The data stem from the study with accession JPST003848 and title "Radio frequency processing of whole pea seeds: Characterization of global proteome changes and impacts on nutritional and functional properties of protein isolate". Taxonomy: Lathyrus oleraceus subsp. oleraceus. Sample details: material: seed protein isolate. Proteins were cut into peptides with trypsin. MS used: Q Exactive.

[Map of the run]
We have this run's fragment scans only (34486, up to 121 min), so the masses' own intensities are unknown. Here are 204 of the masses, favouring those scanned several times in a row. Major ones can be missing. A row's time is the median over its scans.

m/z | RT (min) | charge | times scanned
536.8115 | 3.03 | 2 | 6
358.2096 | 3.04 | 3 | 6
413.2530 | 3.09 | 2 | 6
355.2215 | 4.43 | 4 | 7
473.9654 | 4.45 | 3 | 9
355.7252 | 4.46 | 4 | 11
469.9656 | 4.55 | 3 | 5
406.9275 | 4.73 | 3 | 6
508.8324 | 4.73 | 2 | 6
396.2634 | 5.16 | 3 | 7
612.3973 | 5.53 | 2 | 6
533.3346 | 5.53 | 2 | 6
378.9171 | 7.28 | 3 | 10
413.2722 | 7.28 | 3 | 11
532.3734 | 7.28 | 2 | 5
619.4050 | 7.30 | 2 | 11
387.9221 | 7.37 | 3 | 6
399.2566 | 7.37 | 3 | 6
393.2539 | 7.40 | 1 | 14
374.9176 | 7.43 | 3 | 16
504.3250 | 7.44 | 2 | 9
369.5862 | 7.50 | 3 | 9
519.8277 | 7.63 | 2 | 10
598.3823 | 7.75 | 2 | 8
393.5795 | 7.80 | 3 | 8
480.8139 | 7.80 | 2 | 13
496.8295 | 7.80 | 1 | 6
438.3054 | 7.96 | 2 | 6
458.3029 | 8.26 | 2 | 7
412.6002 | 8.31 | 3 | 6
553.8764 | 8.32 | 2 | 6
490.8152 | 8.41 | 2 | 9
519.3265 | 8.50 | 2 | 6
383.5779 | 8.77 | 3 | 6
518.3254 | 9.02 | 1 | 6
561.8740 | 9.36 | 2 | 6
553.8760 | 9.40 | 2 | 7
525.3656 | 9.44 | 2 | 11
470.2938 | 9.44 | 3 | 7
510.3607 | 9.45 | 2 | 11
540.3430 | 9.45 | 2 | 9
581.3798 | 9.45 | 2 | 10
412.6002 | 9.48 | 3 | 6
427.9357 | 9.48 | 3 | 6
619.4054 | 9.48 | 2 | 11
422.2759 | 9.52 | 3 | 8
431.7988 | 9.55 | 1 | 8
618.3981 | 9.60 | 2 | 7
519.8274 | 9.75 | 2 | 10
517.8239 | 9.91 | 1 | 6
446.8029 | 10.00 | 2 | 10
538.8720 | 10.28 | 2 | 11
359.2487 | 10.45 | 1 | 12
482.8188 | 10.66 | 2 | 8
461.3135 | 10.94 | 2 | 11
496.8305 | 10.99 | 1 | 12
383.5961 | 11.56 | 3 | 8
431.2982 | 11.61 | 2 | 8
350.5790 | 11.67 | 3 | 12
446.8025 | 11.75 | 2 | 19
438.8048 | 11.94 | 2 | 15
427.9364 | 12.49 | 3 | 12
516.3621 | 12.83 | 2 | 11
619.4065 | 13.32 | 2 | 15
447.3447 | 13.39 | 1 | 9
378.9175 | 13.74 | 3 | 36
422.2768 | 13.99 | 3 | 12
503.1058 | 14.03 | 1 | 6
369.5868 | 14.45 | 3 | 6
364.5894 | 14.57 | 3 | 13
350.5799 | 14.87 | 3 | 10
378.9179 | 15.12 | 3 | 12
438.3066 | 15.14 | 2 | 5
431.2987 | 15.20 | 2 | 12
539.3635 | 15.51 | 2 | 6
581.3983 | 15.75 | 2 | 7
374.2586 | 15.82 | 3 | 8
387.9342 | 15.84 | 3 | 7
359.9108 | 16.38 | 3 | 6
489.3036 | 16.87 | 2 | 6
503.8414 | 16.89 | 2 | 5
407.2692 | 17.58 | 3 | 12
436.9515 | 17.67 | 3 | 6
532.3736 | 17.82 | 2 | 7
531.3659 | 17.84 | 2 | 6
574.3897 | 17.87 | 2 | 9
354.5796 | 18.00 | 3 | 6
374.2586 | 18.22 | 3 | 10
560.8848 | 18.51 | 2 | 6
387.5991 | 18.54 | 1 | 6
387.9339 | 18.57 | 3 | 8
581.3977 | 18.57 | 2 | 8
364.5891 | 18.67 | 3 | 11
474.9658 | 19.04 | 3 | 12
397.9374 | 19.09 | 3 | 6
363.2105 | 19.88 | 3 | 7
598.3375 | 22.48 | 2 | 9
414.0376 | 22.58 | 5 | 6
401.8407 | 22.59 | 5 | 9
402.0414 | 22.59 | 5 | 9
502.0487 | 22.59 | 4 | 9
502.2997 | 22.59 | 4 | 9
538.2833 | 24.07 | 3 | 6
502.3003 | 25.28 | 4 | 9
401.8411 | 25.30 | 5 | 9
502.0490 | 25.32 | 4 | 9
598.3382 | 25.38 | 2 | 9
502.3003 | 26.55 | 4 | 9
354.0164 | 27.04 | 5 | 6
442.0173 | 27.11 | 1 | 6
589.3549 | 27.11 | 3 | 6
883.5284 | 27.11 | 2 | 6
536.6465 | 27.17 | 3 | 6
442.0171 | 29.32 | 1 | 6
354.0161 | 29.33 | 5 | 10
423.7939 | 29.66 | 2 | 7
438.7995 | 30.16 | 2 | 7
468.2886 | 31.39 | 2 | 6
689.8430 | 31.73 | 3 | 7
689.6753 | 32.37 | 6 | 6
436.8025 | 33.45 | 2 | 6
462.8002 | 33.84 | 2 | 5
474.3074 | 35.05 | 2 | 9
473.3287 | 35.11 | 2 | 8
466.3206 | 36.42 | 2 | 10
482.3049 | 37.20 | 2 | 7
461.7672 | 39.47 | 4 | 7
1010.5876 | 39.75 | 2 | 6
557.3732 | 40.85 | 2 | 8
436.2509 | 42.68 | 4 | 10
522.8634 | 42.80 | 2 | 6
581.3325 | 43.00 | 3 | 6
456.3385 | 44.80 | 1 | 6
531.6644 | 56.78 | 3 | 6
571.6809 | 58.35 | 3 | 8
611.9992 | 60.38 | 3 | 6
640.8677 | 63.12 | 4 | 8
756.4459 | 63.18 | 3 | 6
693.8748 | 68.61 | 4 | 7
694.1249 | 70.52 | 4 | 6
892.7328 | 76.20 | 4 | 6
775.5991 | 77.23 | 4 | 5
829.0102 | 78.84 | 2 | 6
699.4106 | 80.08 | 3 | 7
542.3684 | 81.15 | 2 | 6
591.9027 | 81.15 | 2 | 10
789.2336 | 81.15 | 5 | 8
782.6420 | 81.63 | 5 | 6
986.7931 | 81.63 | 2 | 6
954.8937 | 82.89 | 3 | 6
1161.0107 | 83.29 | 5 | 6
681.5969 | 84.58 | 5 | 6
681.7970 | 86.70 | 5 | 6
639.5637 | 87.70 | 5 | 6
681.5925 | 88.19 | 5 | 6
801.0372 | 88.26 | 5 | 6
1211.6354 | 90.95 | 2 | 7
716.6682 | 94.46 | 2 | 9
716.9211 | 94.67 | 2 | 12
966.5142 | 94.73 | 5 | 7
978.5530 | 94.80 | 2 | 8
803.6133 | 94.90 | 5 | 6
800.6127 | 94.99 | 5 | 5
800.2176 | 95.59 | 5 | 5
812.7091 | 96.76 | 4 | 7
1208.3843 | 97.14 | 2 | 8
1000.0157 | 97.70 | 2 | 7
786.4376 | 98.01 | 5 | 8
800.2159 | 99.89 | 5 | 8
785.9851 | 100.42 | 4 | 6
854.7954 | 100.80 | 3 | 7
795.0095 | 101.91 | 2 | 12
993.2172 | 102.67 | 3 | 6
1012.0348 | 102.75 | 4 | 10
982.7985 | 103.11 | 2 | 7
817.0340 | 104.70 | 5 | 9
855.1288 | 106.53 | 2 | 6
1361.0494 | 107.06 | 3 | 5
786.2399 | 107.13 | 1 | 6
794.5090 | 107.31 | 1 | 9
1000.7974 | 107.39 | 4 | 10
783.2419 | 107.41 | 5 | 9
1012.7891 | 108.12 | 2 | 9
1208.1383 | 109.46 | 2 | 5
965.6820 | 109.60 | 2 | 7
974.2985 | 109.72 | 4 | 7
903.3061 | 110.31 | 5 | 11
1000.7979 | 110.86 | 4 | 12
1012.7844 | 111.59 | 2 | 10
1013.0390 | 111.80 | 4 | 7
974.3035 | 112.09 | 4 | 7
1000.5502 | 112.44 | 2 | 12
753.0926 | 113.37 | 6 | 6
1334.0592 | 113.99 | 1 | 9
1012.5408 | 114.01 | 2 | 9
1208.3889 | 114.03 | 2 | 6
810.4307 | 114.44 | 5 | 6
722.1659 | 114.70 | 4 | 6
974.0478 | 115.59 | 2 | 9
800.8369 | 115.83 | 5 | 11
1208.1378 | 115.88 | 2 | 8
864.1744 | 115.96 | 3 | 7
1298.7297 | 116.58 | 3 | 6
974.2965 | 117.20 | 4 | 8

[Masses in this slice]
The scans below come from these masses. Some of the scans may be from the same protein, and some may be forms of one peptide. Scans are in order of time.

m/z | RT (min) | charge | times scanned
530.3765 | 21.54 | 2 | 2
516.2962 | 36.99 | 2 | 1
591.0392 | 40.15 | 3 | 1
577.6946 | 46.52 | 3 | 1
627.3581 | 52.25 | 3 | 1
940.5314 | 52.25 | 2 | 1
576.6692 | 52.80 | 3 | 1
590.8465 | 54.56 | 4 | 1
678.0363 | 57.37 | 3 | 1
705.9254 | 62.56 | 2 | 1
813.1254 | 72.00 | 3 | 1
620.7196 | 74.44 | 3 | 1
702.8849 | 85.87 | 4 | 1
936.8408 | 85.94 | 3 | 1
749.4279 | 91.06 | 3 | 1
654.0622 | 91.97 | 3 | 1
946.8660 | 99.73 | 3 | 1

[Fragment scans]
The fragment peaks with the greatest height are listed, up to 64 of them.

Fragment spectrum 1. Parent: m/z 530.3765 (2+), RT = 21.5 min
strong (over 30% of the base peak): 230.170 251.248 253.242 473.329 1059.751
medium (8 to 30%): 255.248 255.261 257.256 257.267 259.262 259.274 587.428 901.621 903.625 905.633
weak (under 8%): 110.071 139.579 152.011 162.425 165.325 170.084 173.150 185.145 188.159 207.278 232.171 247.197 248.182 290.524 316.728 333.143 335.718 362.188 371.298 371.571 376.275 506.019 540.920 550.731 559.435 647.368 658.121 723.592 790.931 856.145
ID: no confident match

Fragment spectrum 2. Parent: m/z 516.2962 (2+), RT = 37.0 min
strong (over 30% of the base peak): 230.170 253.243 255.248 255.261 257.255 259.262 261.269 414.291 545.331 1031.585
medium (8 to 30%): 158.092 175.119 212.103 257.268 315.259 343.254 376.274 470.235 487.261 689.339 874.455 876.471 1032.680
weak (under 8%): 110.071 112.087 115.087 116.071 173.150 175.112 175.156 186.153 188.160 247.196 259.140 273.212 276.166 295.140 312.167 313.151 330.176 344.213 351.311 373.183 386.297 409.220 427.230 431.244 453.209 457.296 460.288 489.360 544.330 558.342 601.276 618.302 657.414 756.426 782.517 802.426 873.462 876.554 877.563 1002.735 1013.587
ID: [+229.1629]-LAMPNTR (0.99)
Labelled peaks: immonium R-17 112.087, y1-17 158.092, y1 175.119, cleaved tag 230.170, y2-17 259.140, y2 276.166, PNT-18 internal 295.140, PNT internal 313.151, a1 315.259, b1 343.254, y3-17 373.183, a2 386.297, b2 414.291, y4-17 470.235, y4 487.261, b3 545.331, y5-17 601.276, y5 618.302, y6 689.339, b5 756.426, p 1031.585

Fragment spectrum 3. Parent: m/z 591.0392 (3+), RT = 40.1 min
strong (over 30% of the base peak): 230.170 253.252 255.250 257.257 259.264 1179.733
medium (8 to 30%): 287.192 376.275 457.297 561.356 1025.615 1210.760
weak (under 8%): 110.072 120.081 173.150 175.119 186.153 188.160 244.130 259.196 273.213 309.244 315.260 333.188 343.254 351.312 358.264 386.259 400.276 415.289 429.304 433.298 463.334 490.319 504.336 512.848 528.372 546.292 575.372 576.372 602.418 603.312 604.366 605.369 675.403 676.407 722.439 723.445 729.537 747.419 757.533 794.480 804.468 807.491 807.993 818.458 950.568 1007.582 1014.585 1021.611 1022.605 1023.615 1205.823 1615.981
ID: [+229.1629]-LGK[+229.1629]PVAADAGGK[+229.1629] (0.90)
Labelled peaks: cleaved tag 230.170, a1 315.260, b1 343.254, y1-18 358.264, y1 376.275, b2 400.276, y2-18 415.289, y2 433.298, y3 490.319, b6-17(2+) 504.336, b6(2+) 512.848, y4 561.356, a3 729.537, y6 747.419, b3 757.533, y7 818.458, y9 1014.585, b8 1210.760

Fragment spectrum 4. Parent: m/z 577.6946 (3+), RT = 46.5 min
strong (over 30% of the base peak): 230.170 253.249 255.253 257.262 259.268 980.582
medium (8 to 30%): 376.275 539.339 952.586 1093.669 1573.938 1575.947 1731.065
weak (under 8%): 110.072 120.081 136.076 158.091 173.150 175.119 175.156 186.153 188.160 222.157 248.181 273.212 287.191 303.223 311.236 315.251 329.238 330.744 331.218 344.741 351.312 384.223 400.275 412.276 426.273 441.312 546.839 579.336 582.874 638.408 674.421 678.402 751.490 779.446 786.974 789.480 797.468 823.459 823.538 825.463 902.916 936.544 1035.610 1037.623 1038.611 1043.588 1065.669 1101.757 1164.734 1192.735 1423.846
ID: [+229.1629]-TK[+229.1629]YELVYK[+229.1629] (0.99)
Labelled peaks: immonium Y 136.076, cleaved tag 230.170, a1 303.223, b1 331.218, b2(2+) 344.741, y1 376.275, b3(2+) 426.273, y2 539.339, y3 638.408, b7(2+) 678.402, y4 751.490, a3 823.538, a4 952.586, b4 980.582, y6 1043.588, a5 1065.669, b5 1093.669, a6 1164.734, b6 1192.735, p 1731.065

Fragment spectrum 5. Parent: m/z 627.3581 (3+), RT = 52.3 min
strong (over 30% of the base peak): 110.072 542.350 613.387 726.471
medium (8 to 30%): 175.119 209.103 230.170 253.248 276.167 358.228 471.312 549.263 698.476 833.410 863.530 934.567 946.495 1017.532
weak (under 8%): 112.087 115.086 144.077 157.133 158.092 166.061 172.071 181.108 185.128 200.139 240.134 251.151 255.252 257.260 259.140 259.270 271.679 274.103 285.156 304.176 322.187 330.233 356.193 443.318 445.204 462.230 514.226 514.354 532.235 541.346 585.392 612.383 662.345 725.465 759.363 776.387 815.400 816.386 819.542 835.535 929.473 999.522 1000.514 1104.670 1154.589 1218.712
ID: [+229.1629]-QLAALHALGNISGETR (0.99)
Labelled peaks: immonium H 110.072, immonium R-17 112.087, GN-28 internal 144.077, LA-28 internal 157.133, y1-17 158.092, GN internal 172.071, y1 175.119, HA-28 internal 181.108, LA internal 185.128, HA internal 209.103, cleaved tag 230.170, LH internal 251.151, y2-17 259.140, SGE internal 274.103, y2 276.167, LGN internal 285.156, ALH internal 322.187, a1 330.233, ALGN internal 356.193, b1 358.228, a2 443.318, y4-17 445.204, y4 462.230, b2 471.312, a3 514.354, y5-17 532.235, b3 542.350, y5 549.263, a4 585.392, b4 613.387, y6 662.345, a5 698.476, b5 726.471, y7-17 759.363, y7 776.387, y8-18 815.400, y8-17 816.386, y8 833.410, a6 835.535, b6 863.530, y9-17 929.473, b7 934.567, y9 946.495, y10-18 999.522, y10-17 1000.514, y10 1017.532, b9 1104.670, y11 1154.589, b10 1218.712

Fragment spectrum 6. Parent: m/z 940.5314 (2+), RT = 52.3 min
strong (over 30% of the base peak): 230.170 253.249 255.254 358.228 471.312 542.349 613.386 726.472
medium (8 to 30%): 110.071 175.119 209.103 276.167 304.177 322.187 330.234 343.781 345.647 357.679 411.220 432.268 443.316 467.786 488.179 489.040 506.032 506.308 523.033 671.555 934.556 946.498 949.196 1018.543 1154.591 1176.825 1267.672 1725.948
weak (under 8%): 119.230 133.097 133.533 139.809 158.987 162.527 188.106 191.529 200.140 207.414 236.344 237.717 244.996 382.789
Same neutral mass as scan 5, in a different charge state and at about the same time. Recurring here: that scan's b2, b3, b4, b5, y1, y2, y9 and y11.
ID: [+229.1629]-QLAALHALGNISGETR (0.99)
Labelled peaks: immonium H 110.071, y1 175.119, HA internal 209.103, cleaved tag 230.170, y2 276.167, ALH internal 322.187, a1 330.234, b1 358.228, a2 443.316, b2 471.312, b3 542.349, b4 613.386, b5 726.472, y9 946.498, y11 1154.591, y12 1267.672

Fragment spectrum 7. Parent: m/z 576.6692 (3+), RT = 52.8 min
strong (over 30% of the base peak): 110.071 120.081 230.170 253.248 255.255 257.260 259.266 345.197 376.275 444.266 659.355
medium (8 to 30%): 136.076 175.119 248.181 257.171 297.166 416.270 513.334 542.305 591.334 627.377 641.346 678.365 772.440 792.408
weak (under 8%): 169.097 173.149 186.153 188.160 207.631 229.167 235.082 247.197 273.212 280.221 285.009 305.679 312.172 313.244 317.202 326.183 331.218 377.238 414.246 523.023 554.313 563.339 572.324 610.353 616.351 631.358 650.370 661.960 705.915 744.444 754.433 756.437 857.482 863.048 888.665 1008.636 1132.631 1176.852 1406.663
ID: [+229.1629]-SPASSLVTTIQAPAR (0.90)
Labelled peaks: y1 175.119, cleaved tag 230.170, b1 317.202, y3-17 326.183, y4 414.246, y5 542.305, b4-18 554.313, b4 572.324, a5 631.358, b5-18 641.346, b5 659.355, a6 744.444, b6-18 754.433, y7 756.437, b6 772.440, y8 857.482

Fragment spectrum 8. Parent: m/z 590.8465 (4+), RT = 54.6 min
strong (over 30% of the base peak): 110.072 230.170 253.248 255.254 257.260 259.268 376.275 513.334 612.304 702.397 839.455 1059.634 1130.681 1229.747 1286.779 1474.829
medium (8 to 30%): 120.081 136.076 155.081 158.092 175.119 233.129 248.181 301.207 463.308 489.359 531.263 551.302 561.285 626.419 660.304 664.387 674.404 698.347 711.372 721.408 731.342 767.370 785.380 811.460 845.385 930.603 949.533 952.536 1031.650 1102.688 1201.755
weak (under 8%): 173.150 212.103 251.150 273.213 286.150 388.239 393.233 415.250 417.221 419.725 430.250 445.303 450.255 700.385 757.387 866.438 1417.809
ID: [+229.1629]-TK[+229.1629]LEEAVGMGPYLHK[+229.1629] (0.99)
Labelled peaks: immonium H 110.072, immonium Y 136.076, cleaved tag 230.170, y1 376.275, y2 513.334, y3 626.419, b4 930.603, a5 1031.650, b5 1059.634, a6 1102.688, b6 1130.681, a7 1201.755, b7 1229.747, b8 1286.779, b9 1417.809, b10 1474.829

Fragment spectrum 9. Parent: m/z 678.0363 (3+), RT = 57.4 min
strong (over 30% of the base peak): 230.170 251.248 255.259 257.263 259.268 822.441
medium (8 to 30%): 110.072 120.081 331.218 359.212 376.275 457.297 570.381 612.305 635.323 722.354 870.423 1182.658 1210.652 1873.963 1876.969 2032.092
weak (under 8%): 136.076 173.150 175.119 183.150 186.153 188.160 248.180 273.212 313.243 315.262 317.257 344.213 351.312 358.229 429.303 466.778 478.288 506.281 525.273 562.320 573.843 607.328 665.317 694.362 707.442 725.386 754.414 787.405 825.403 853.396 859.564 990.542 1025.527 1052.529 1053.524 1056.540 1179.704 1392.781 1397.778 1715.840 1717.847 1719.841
ID: [+229.1629]-EFESMK[+229.1629]PLSC[+45.9877]K[+229.1629] (0.90)
Labelled peaks: immonium F 120.081, cleaved tag 230.170, a1 331.218, b1 359.212, y1 376.275, a2 478.288, b2 506.281, y2 525.273, a3 607.328, y3 612.305, b3 635.323, a4 694.362, b4 722.354, y4 725.386, b9(2+) 754.414, y5 822.441, a5 825.403, b5 853.396, y6 1179.704, a6 1182.658, b6 1210.652, y8 1397.778, p 2032.092

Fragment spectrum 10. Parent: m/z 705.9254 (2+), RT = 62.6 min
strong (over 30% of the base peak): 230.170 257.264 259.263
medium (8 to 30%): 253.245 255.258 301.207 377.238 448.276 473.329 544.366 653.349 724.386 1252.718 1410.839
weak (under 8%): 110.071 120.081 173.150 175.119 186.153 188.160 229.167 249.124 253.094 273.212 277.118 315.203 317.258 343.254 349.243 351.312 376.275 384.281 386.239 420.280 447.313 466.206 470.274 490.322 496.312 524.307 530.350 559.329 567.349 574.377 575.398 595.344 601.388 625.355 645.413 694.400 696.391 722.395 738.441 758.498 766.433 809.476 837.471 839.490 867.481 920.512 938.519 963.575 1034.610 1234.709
ID: [+229.1629]-APPPSSTPAK[+229.1629] (0.40); else something else (0.60)
Labelled peaks: cleaved tag 230.170, a1 273.212, b1 301.207, y1 376.275, y2 447.313, y3 544.366, y4 645.413, b6 766.433, b7 867.481, p 1410.839

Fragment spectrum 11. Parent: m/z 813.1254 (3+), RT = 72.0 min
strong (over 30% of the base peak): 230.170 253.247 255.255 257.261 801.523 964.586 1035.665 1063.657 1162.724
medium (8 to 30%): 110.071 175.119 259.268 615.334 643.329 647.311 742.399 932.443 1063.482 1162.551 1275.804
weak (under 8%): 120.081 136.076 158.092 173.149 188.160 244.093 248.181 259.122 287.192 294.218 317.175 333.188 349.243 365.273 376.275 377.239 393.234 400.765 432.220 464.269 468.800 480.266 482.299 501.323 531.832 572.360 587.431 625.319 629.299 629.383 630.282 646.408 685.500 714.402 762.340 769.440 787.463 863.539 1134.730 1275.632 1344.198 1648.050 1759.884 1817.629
ID: [+229.1629]-K[+229.1629]VDYVVLVMGLDQSQER (0.99)
Labelled peaks: immonium Y 136.076, y1-17 158.092, y1 175.119, cleaved tag 230.170, DQ internal 244.093, b1(2+) 294.218, y3 432.220, b1 587.431, y5-18 629.299, y5-17 630.282, y5 647.311, y6 762.340, b3 801.523, y8 932.443, b4 964.586, a5 1035.665, y9 1063.482, b5 1063.657, a6 1134.730, y10 1162.551, b6 1162.724, y11 1275.632, b7 1275.804
Looks chimeric with: [+229.1629]-ATVAGWTASHYATQLTVDGTR (3+, m/z 812.42): y3 333.188, b3 501.323, b4 572.360, b5 629.383

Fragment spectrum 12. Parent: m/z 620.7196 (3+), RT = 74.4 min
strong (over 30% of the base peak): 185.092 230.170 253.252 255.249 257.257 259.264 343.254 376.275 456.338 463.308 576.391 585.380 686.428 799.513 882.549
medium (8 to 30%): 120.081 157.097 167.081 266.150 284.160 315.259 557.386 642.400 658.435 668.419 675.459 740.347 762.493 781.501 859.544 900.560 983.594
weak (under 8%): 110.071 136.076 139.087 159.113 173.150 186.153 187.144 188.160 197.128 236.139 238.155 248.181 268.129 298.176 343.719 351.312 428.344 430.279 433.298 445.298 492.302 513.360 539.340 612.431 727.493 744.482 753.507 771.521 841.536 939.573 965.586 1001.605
ID: [+229.1629]-LIETLTTPSVLSK[+229.1629] (0.99)
Labelled peaks: PS-28 internal 157.097, PS-18 internal 167.081, PS internal 185.092, cleaved tag 230.170, PSV-18 internal 266.150, PSV internal 284.160, a1 315.259, b1 343.254, y1 376.275, a2 428.344, y6(2+) 430.279, y2-18 445.298, b2 456.338, y2 463.308, a3 557.386, y3 576.391, b3 585.380, y4-17 658.435, b4-18 668.419, y4 675.459, b4 686.428, y5-18 744.482, y5 762.493, a5 771.521, b5-18 781.501, b5 799.513, y6-18 841.536, y6 859.544, b6-18 882.549, b6 900.560, b7-18 983.594, b7 1001.605

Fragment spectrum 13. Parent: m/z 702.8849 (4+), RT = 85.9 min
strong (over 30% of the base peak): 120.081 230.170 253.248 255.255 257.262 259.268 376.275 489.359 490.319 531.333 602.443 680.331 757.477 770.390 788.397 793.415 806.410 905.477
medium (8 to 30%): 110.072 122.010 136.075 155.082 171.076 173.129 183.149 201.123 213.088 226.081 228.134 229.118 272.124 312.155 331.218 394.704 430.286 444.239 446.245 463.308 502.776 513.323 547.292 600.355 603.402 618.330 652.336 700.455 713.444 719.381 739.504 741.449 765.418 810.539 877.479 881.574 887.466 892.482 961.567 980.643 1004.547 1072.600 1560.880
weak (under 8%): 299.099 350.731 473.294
ID: [+229.1629]-TVTC[+45.9877]LVENLDNSYTVAAHLIK[+229.1629] (0.90)
Labelled peaks: immonium H 110.072, immonium Y 136.075, cleaved tag 230.170, b1 331.218, y1 376.275, b2 430.286, y2 489.359, b3-18 513.323, b3 531.333, y3 602.443, a4 652.336, b4 680.331, y4 739.504, a5 765.418, b5 793.415, y5 810.539, y6 881.574, b6 892.482, y7 980.643

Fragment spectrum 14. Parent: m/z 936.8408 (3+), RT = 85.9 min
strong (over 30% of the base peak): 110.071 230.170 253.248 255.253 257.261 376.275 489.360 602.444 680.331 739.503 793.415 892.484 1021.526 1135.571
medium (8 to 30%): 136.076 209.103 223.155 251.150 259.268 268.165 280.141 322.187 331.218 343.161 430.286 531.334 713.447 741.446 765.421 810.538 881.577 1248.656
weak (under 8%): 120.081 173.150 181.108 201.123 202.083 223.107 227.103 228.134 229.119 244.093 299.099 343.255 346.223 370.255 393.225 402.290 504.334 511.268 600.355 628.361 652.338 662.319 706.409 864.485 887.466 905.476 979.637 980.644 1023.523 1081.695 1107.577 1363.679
Same neutral mass as scan 13, at another charge and at about the same time. Shared peaks include scan 13's b6, y1, y2, y3, y4, y5, y6 and y7.
ID: [+229.1629]-TVTC[+45.9877]LVENLDNSYTVAAHLIK[+229.1629] (0.90)
Labelled peaks: immonium H 110.071, immonium Y 136.076, AH-28 internal 181.108, VT internal 201.123, NS internal 202.083, AH internal 209.103, HL-28 internal 223.155, NL internal 228.134, VE internal 229.119, cleaved tag 230.170, EN internal 244.093, HL internal 251.150, AAH internal 280.141, AHL internal 322.187, b1 331.218, VEN internal 343.161, y4(2+) 370.255, y1 376.275, AAHL internal 393.225, a2 402.290, b2 430.286, y2 489.360, b3 531.334, y3 602.444, a4 652.338, b4-18 662.319, b4 680.331, y4 739.503, a5 765.421, b5 793.415, y5 810.538, a6 864.485, y6 881.577, b6 892.484, y7 980.644, b7 1021.526, y8 1081.695, a8 1107.577, b8 1135.571, b9 1248.656, b10 1363.679

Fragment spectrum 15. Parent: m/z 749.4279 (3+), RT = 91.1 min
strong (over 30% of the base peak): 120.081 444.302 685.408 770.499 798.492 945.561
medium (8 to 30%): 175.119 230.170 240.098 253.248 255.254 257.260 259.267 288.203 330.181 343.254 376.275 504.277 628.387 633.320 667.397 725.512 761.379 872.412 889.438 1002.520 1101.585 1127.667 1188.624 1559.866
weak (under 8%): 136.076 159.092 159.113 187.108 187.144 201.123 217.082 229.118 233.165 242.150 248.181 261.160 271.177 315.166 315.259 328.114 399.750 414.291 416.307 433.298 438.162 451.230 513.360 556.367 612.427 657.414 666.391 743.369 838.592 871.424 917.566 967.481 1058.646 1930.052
ID: [+229.1629]-LTPSGLFLSVLQQESEIR (0.99)
Labelled peaks: immonium F 120.081, SV-28 internal 159.113, y1 175.119, SV internal 187.108, LS internal 201.123, ES internal 217.082, cleaved tag 230.170, LF-28 internal 233.165, LQ internal 242.150, LF internal 261.160, y2-17 271.177, y2 288.203, a1 315.259, b1 343.254, a2 416.307, b2 444.302, y4 504.277, a3 513.360, b4 628.387, y5 633.320, a5 657.414, b5-18 667.397, b5 685.408, y6-18 743.369, y6 761.379, a6 770.499, b6 798.492, y7-18 871.424, y7-17 872.412, y7 889.438, a7 917.566, b7 945.561, y8 1002.520, b8 1058.646, y9 1101.585, b9-18 1127.667, y10 1188.624

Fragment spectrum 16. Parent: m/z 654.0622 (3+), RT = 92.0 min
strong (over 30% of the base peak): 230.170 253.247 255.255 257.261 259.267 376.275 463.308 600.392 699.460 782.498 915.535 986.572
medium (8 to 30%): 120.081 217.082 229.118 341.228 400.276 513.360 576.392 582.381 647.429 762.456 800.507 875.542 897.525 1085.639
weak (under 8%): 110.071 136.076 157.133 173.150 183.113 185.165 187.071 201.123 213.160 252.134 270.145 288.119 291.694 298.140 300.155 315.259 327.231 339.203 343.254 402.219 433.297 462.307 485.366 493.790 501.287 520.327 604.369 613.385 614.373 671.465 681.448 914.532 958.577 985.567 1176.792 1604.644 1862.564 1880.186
ID: [+229.1629]-LGLSVTDAVIDALSK[+229.1629] (0.99)
Labelled peaks: LS-18 internal 183.113, VI-28 internal 185.165, DA internal 187.071, LS internal 201.123, VI internal 213.160, TD internal 217.082, ID internal 229.118, cleaved tag 230.170, TDA internal 288.119, IDA internal 300.155, a1 315.259, b1 343.254, y1 376.275, b2 400.276, y2 463.308, a3 485.366, b3 513.360, y3 576.392, b4-18 582.381, b4 600.392, y4 647.429, a5 671.465, b5-18 681.448, b5 699.460, y5 762.456, b6-18 782.498, b6 800.507, y6 875.542, b7-18 897.525, b7 915.535, a8 958.577, b8 986.572, b9 1085.639

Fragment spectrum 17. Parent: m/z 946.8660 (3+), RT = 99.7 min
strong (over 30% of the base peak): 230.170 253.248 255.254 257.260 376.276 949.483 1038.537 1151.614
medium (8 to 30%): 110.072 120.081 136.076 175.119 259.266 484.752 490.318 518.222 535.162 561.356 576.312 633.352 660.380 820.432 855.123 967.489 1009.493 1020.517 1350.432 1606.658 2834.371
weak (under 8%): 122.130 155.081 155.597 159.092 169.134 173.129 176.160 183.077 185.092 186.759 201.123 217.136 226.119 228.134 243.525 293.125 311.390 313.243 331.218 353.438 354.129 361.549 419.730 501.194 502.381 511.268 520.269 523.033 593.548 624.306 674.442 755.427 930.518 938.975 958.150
ID: [+229.1629]-FTTTGTEALLMGVLVEGTNLANK[+229.1629] (0.90)
Labelled peaks: immonium F 120.081, cleaved tag 230.170, y1 376.276, y2 490.318, y3 561.356, y4 674.442, b6-18 820.432, b7-18 949.483, b7 967.489, b8-18 1020.517, b8 1038.537, b9 1151.614

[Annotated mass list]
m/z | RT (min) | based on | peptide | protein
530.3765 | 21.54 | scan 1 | no label | -
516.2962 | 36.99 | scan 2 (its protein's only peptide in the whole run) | [+229.1629]-LAMPNTR | ATP-dependent Clp protease proteolytic subunit (A0A9D4YKP0) (rests on one peptide)
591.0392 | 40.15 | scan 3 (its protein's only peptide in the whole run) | [+229.1629]-LGK[+229.1629]PVAADAGGK[+229.1629] | Dynamin-related protein 5A (A0A9D4ZTY5) (rests on one peptide)
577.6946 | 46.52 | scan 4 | [+229.1629]-TK[+229.1629]YELVYK[+229.1629] | glycerophosphodiester phosphodiesterase (A0A9D5B2C6)
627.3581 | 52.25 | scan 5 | [+229.1629]-QLAALHALGNISGETR | ARM repeat superfamily protein (A0A9D4VX26)
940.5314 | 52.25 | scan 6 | [+229.1629]-QLAALHALGNISGETR | ARM repeat superfamily protein (A0A9D4VX26)
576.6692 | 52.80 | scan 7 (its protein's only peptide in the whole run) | [+229.1629]-SPASSLVTTIQAPAR | Large ribosomal subunit protein uL10c (A0A9D4X4R9) (rests on one peptide)
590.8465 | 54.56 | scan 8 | [+229.1629]-TK[+229.1629]LEEAVGMGPYLHK[+229.1629] | ARM repeat superfamily protein (A0A9D4VX26)
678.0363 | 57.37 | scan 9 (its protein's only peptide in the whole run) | [+229.1629]-EFESMK[+229.1629]PLSC[+45.9877]K[+229.1629] | Hyaluronan/mRNA-binding protein domain-containing protein (A0A9D5AT22) (rests on one peptide)
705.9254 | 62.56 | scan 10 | [+229.1629]-APPPSSTPAK[+229.1629] (only a guess) | -
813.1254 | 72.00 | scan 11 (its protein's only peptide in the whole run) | [+229.1629]-K[+229.1629]VDYVVLVMGLDQSQER | Beta-D-xylosidase 7 (A0A9D5B6G5) (rests on one peptide)
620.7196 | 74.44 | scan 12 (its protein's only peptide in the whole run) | [+229.1629]-LIETLTTPSVLSK[+229.1629] | WPP domain-containing protein (A0A9D4WM09) (rests on one peptide)
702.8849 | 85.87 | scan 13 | [+229.1629]-TVTC[+45.9877]LVENLDNSYTVAAHLIK[+229.1629] | ARM repeat superfamily protein (A0A9D4VX26)
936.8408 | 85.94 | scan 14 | [+229.1629]-TVTC[+45.9877]LVENLDNSYTVAAHLIK[+229.1629] | ARM repeat superfamily protein (A0A9D4VX26)
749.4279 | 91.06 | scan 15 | [+229.1629]-LTPSGLFLSVLQQESEIR | ARM repeat superfamily protein (A0A9D4VX26)
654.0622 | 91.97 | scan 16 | [+229.1629]-LGLSVTDAVIDALSK[+229.1629] | glycerophosphodiester phosphodiesterase (A0A9D5B2C6)
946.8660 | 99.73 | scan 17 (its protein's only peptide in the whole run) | [+229.1629]-FTTTGTEALLMGVLVEGTNLANK[+229.1629] | Clp R domain-containing protein (A0A9D4YIS2) (rests on one peptide)

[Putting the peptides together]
- Scans 4 and 16: 2 peptides of glycerophosphodiester phosphodiesterase (KIW84_020282, A0A9D5B2C6). These scans cover residues 508-522 and 550-557 of its 758 residues.
- Scans 5, 6, 8, 13, 14 and 15: 4 peptides of ARM repeat superfamily protein (KIW84_075582, A0A9D4VX26). These scans cover residues 97-117, 360-375, 404-421 and 494-508 of its 527 residues.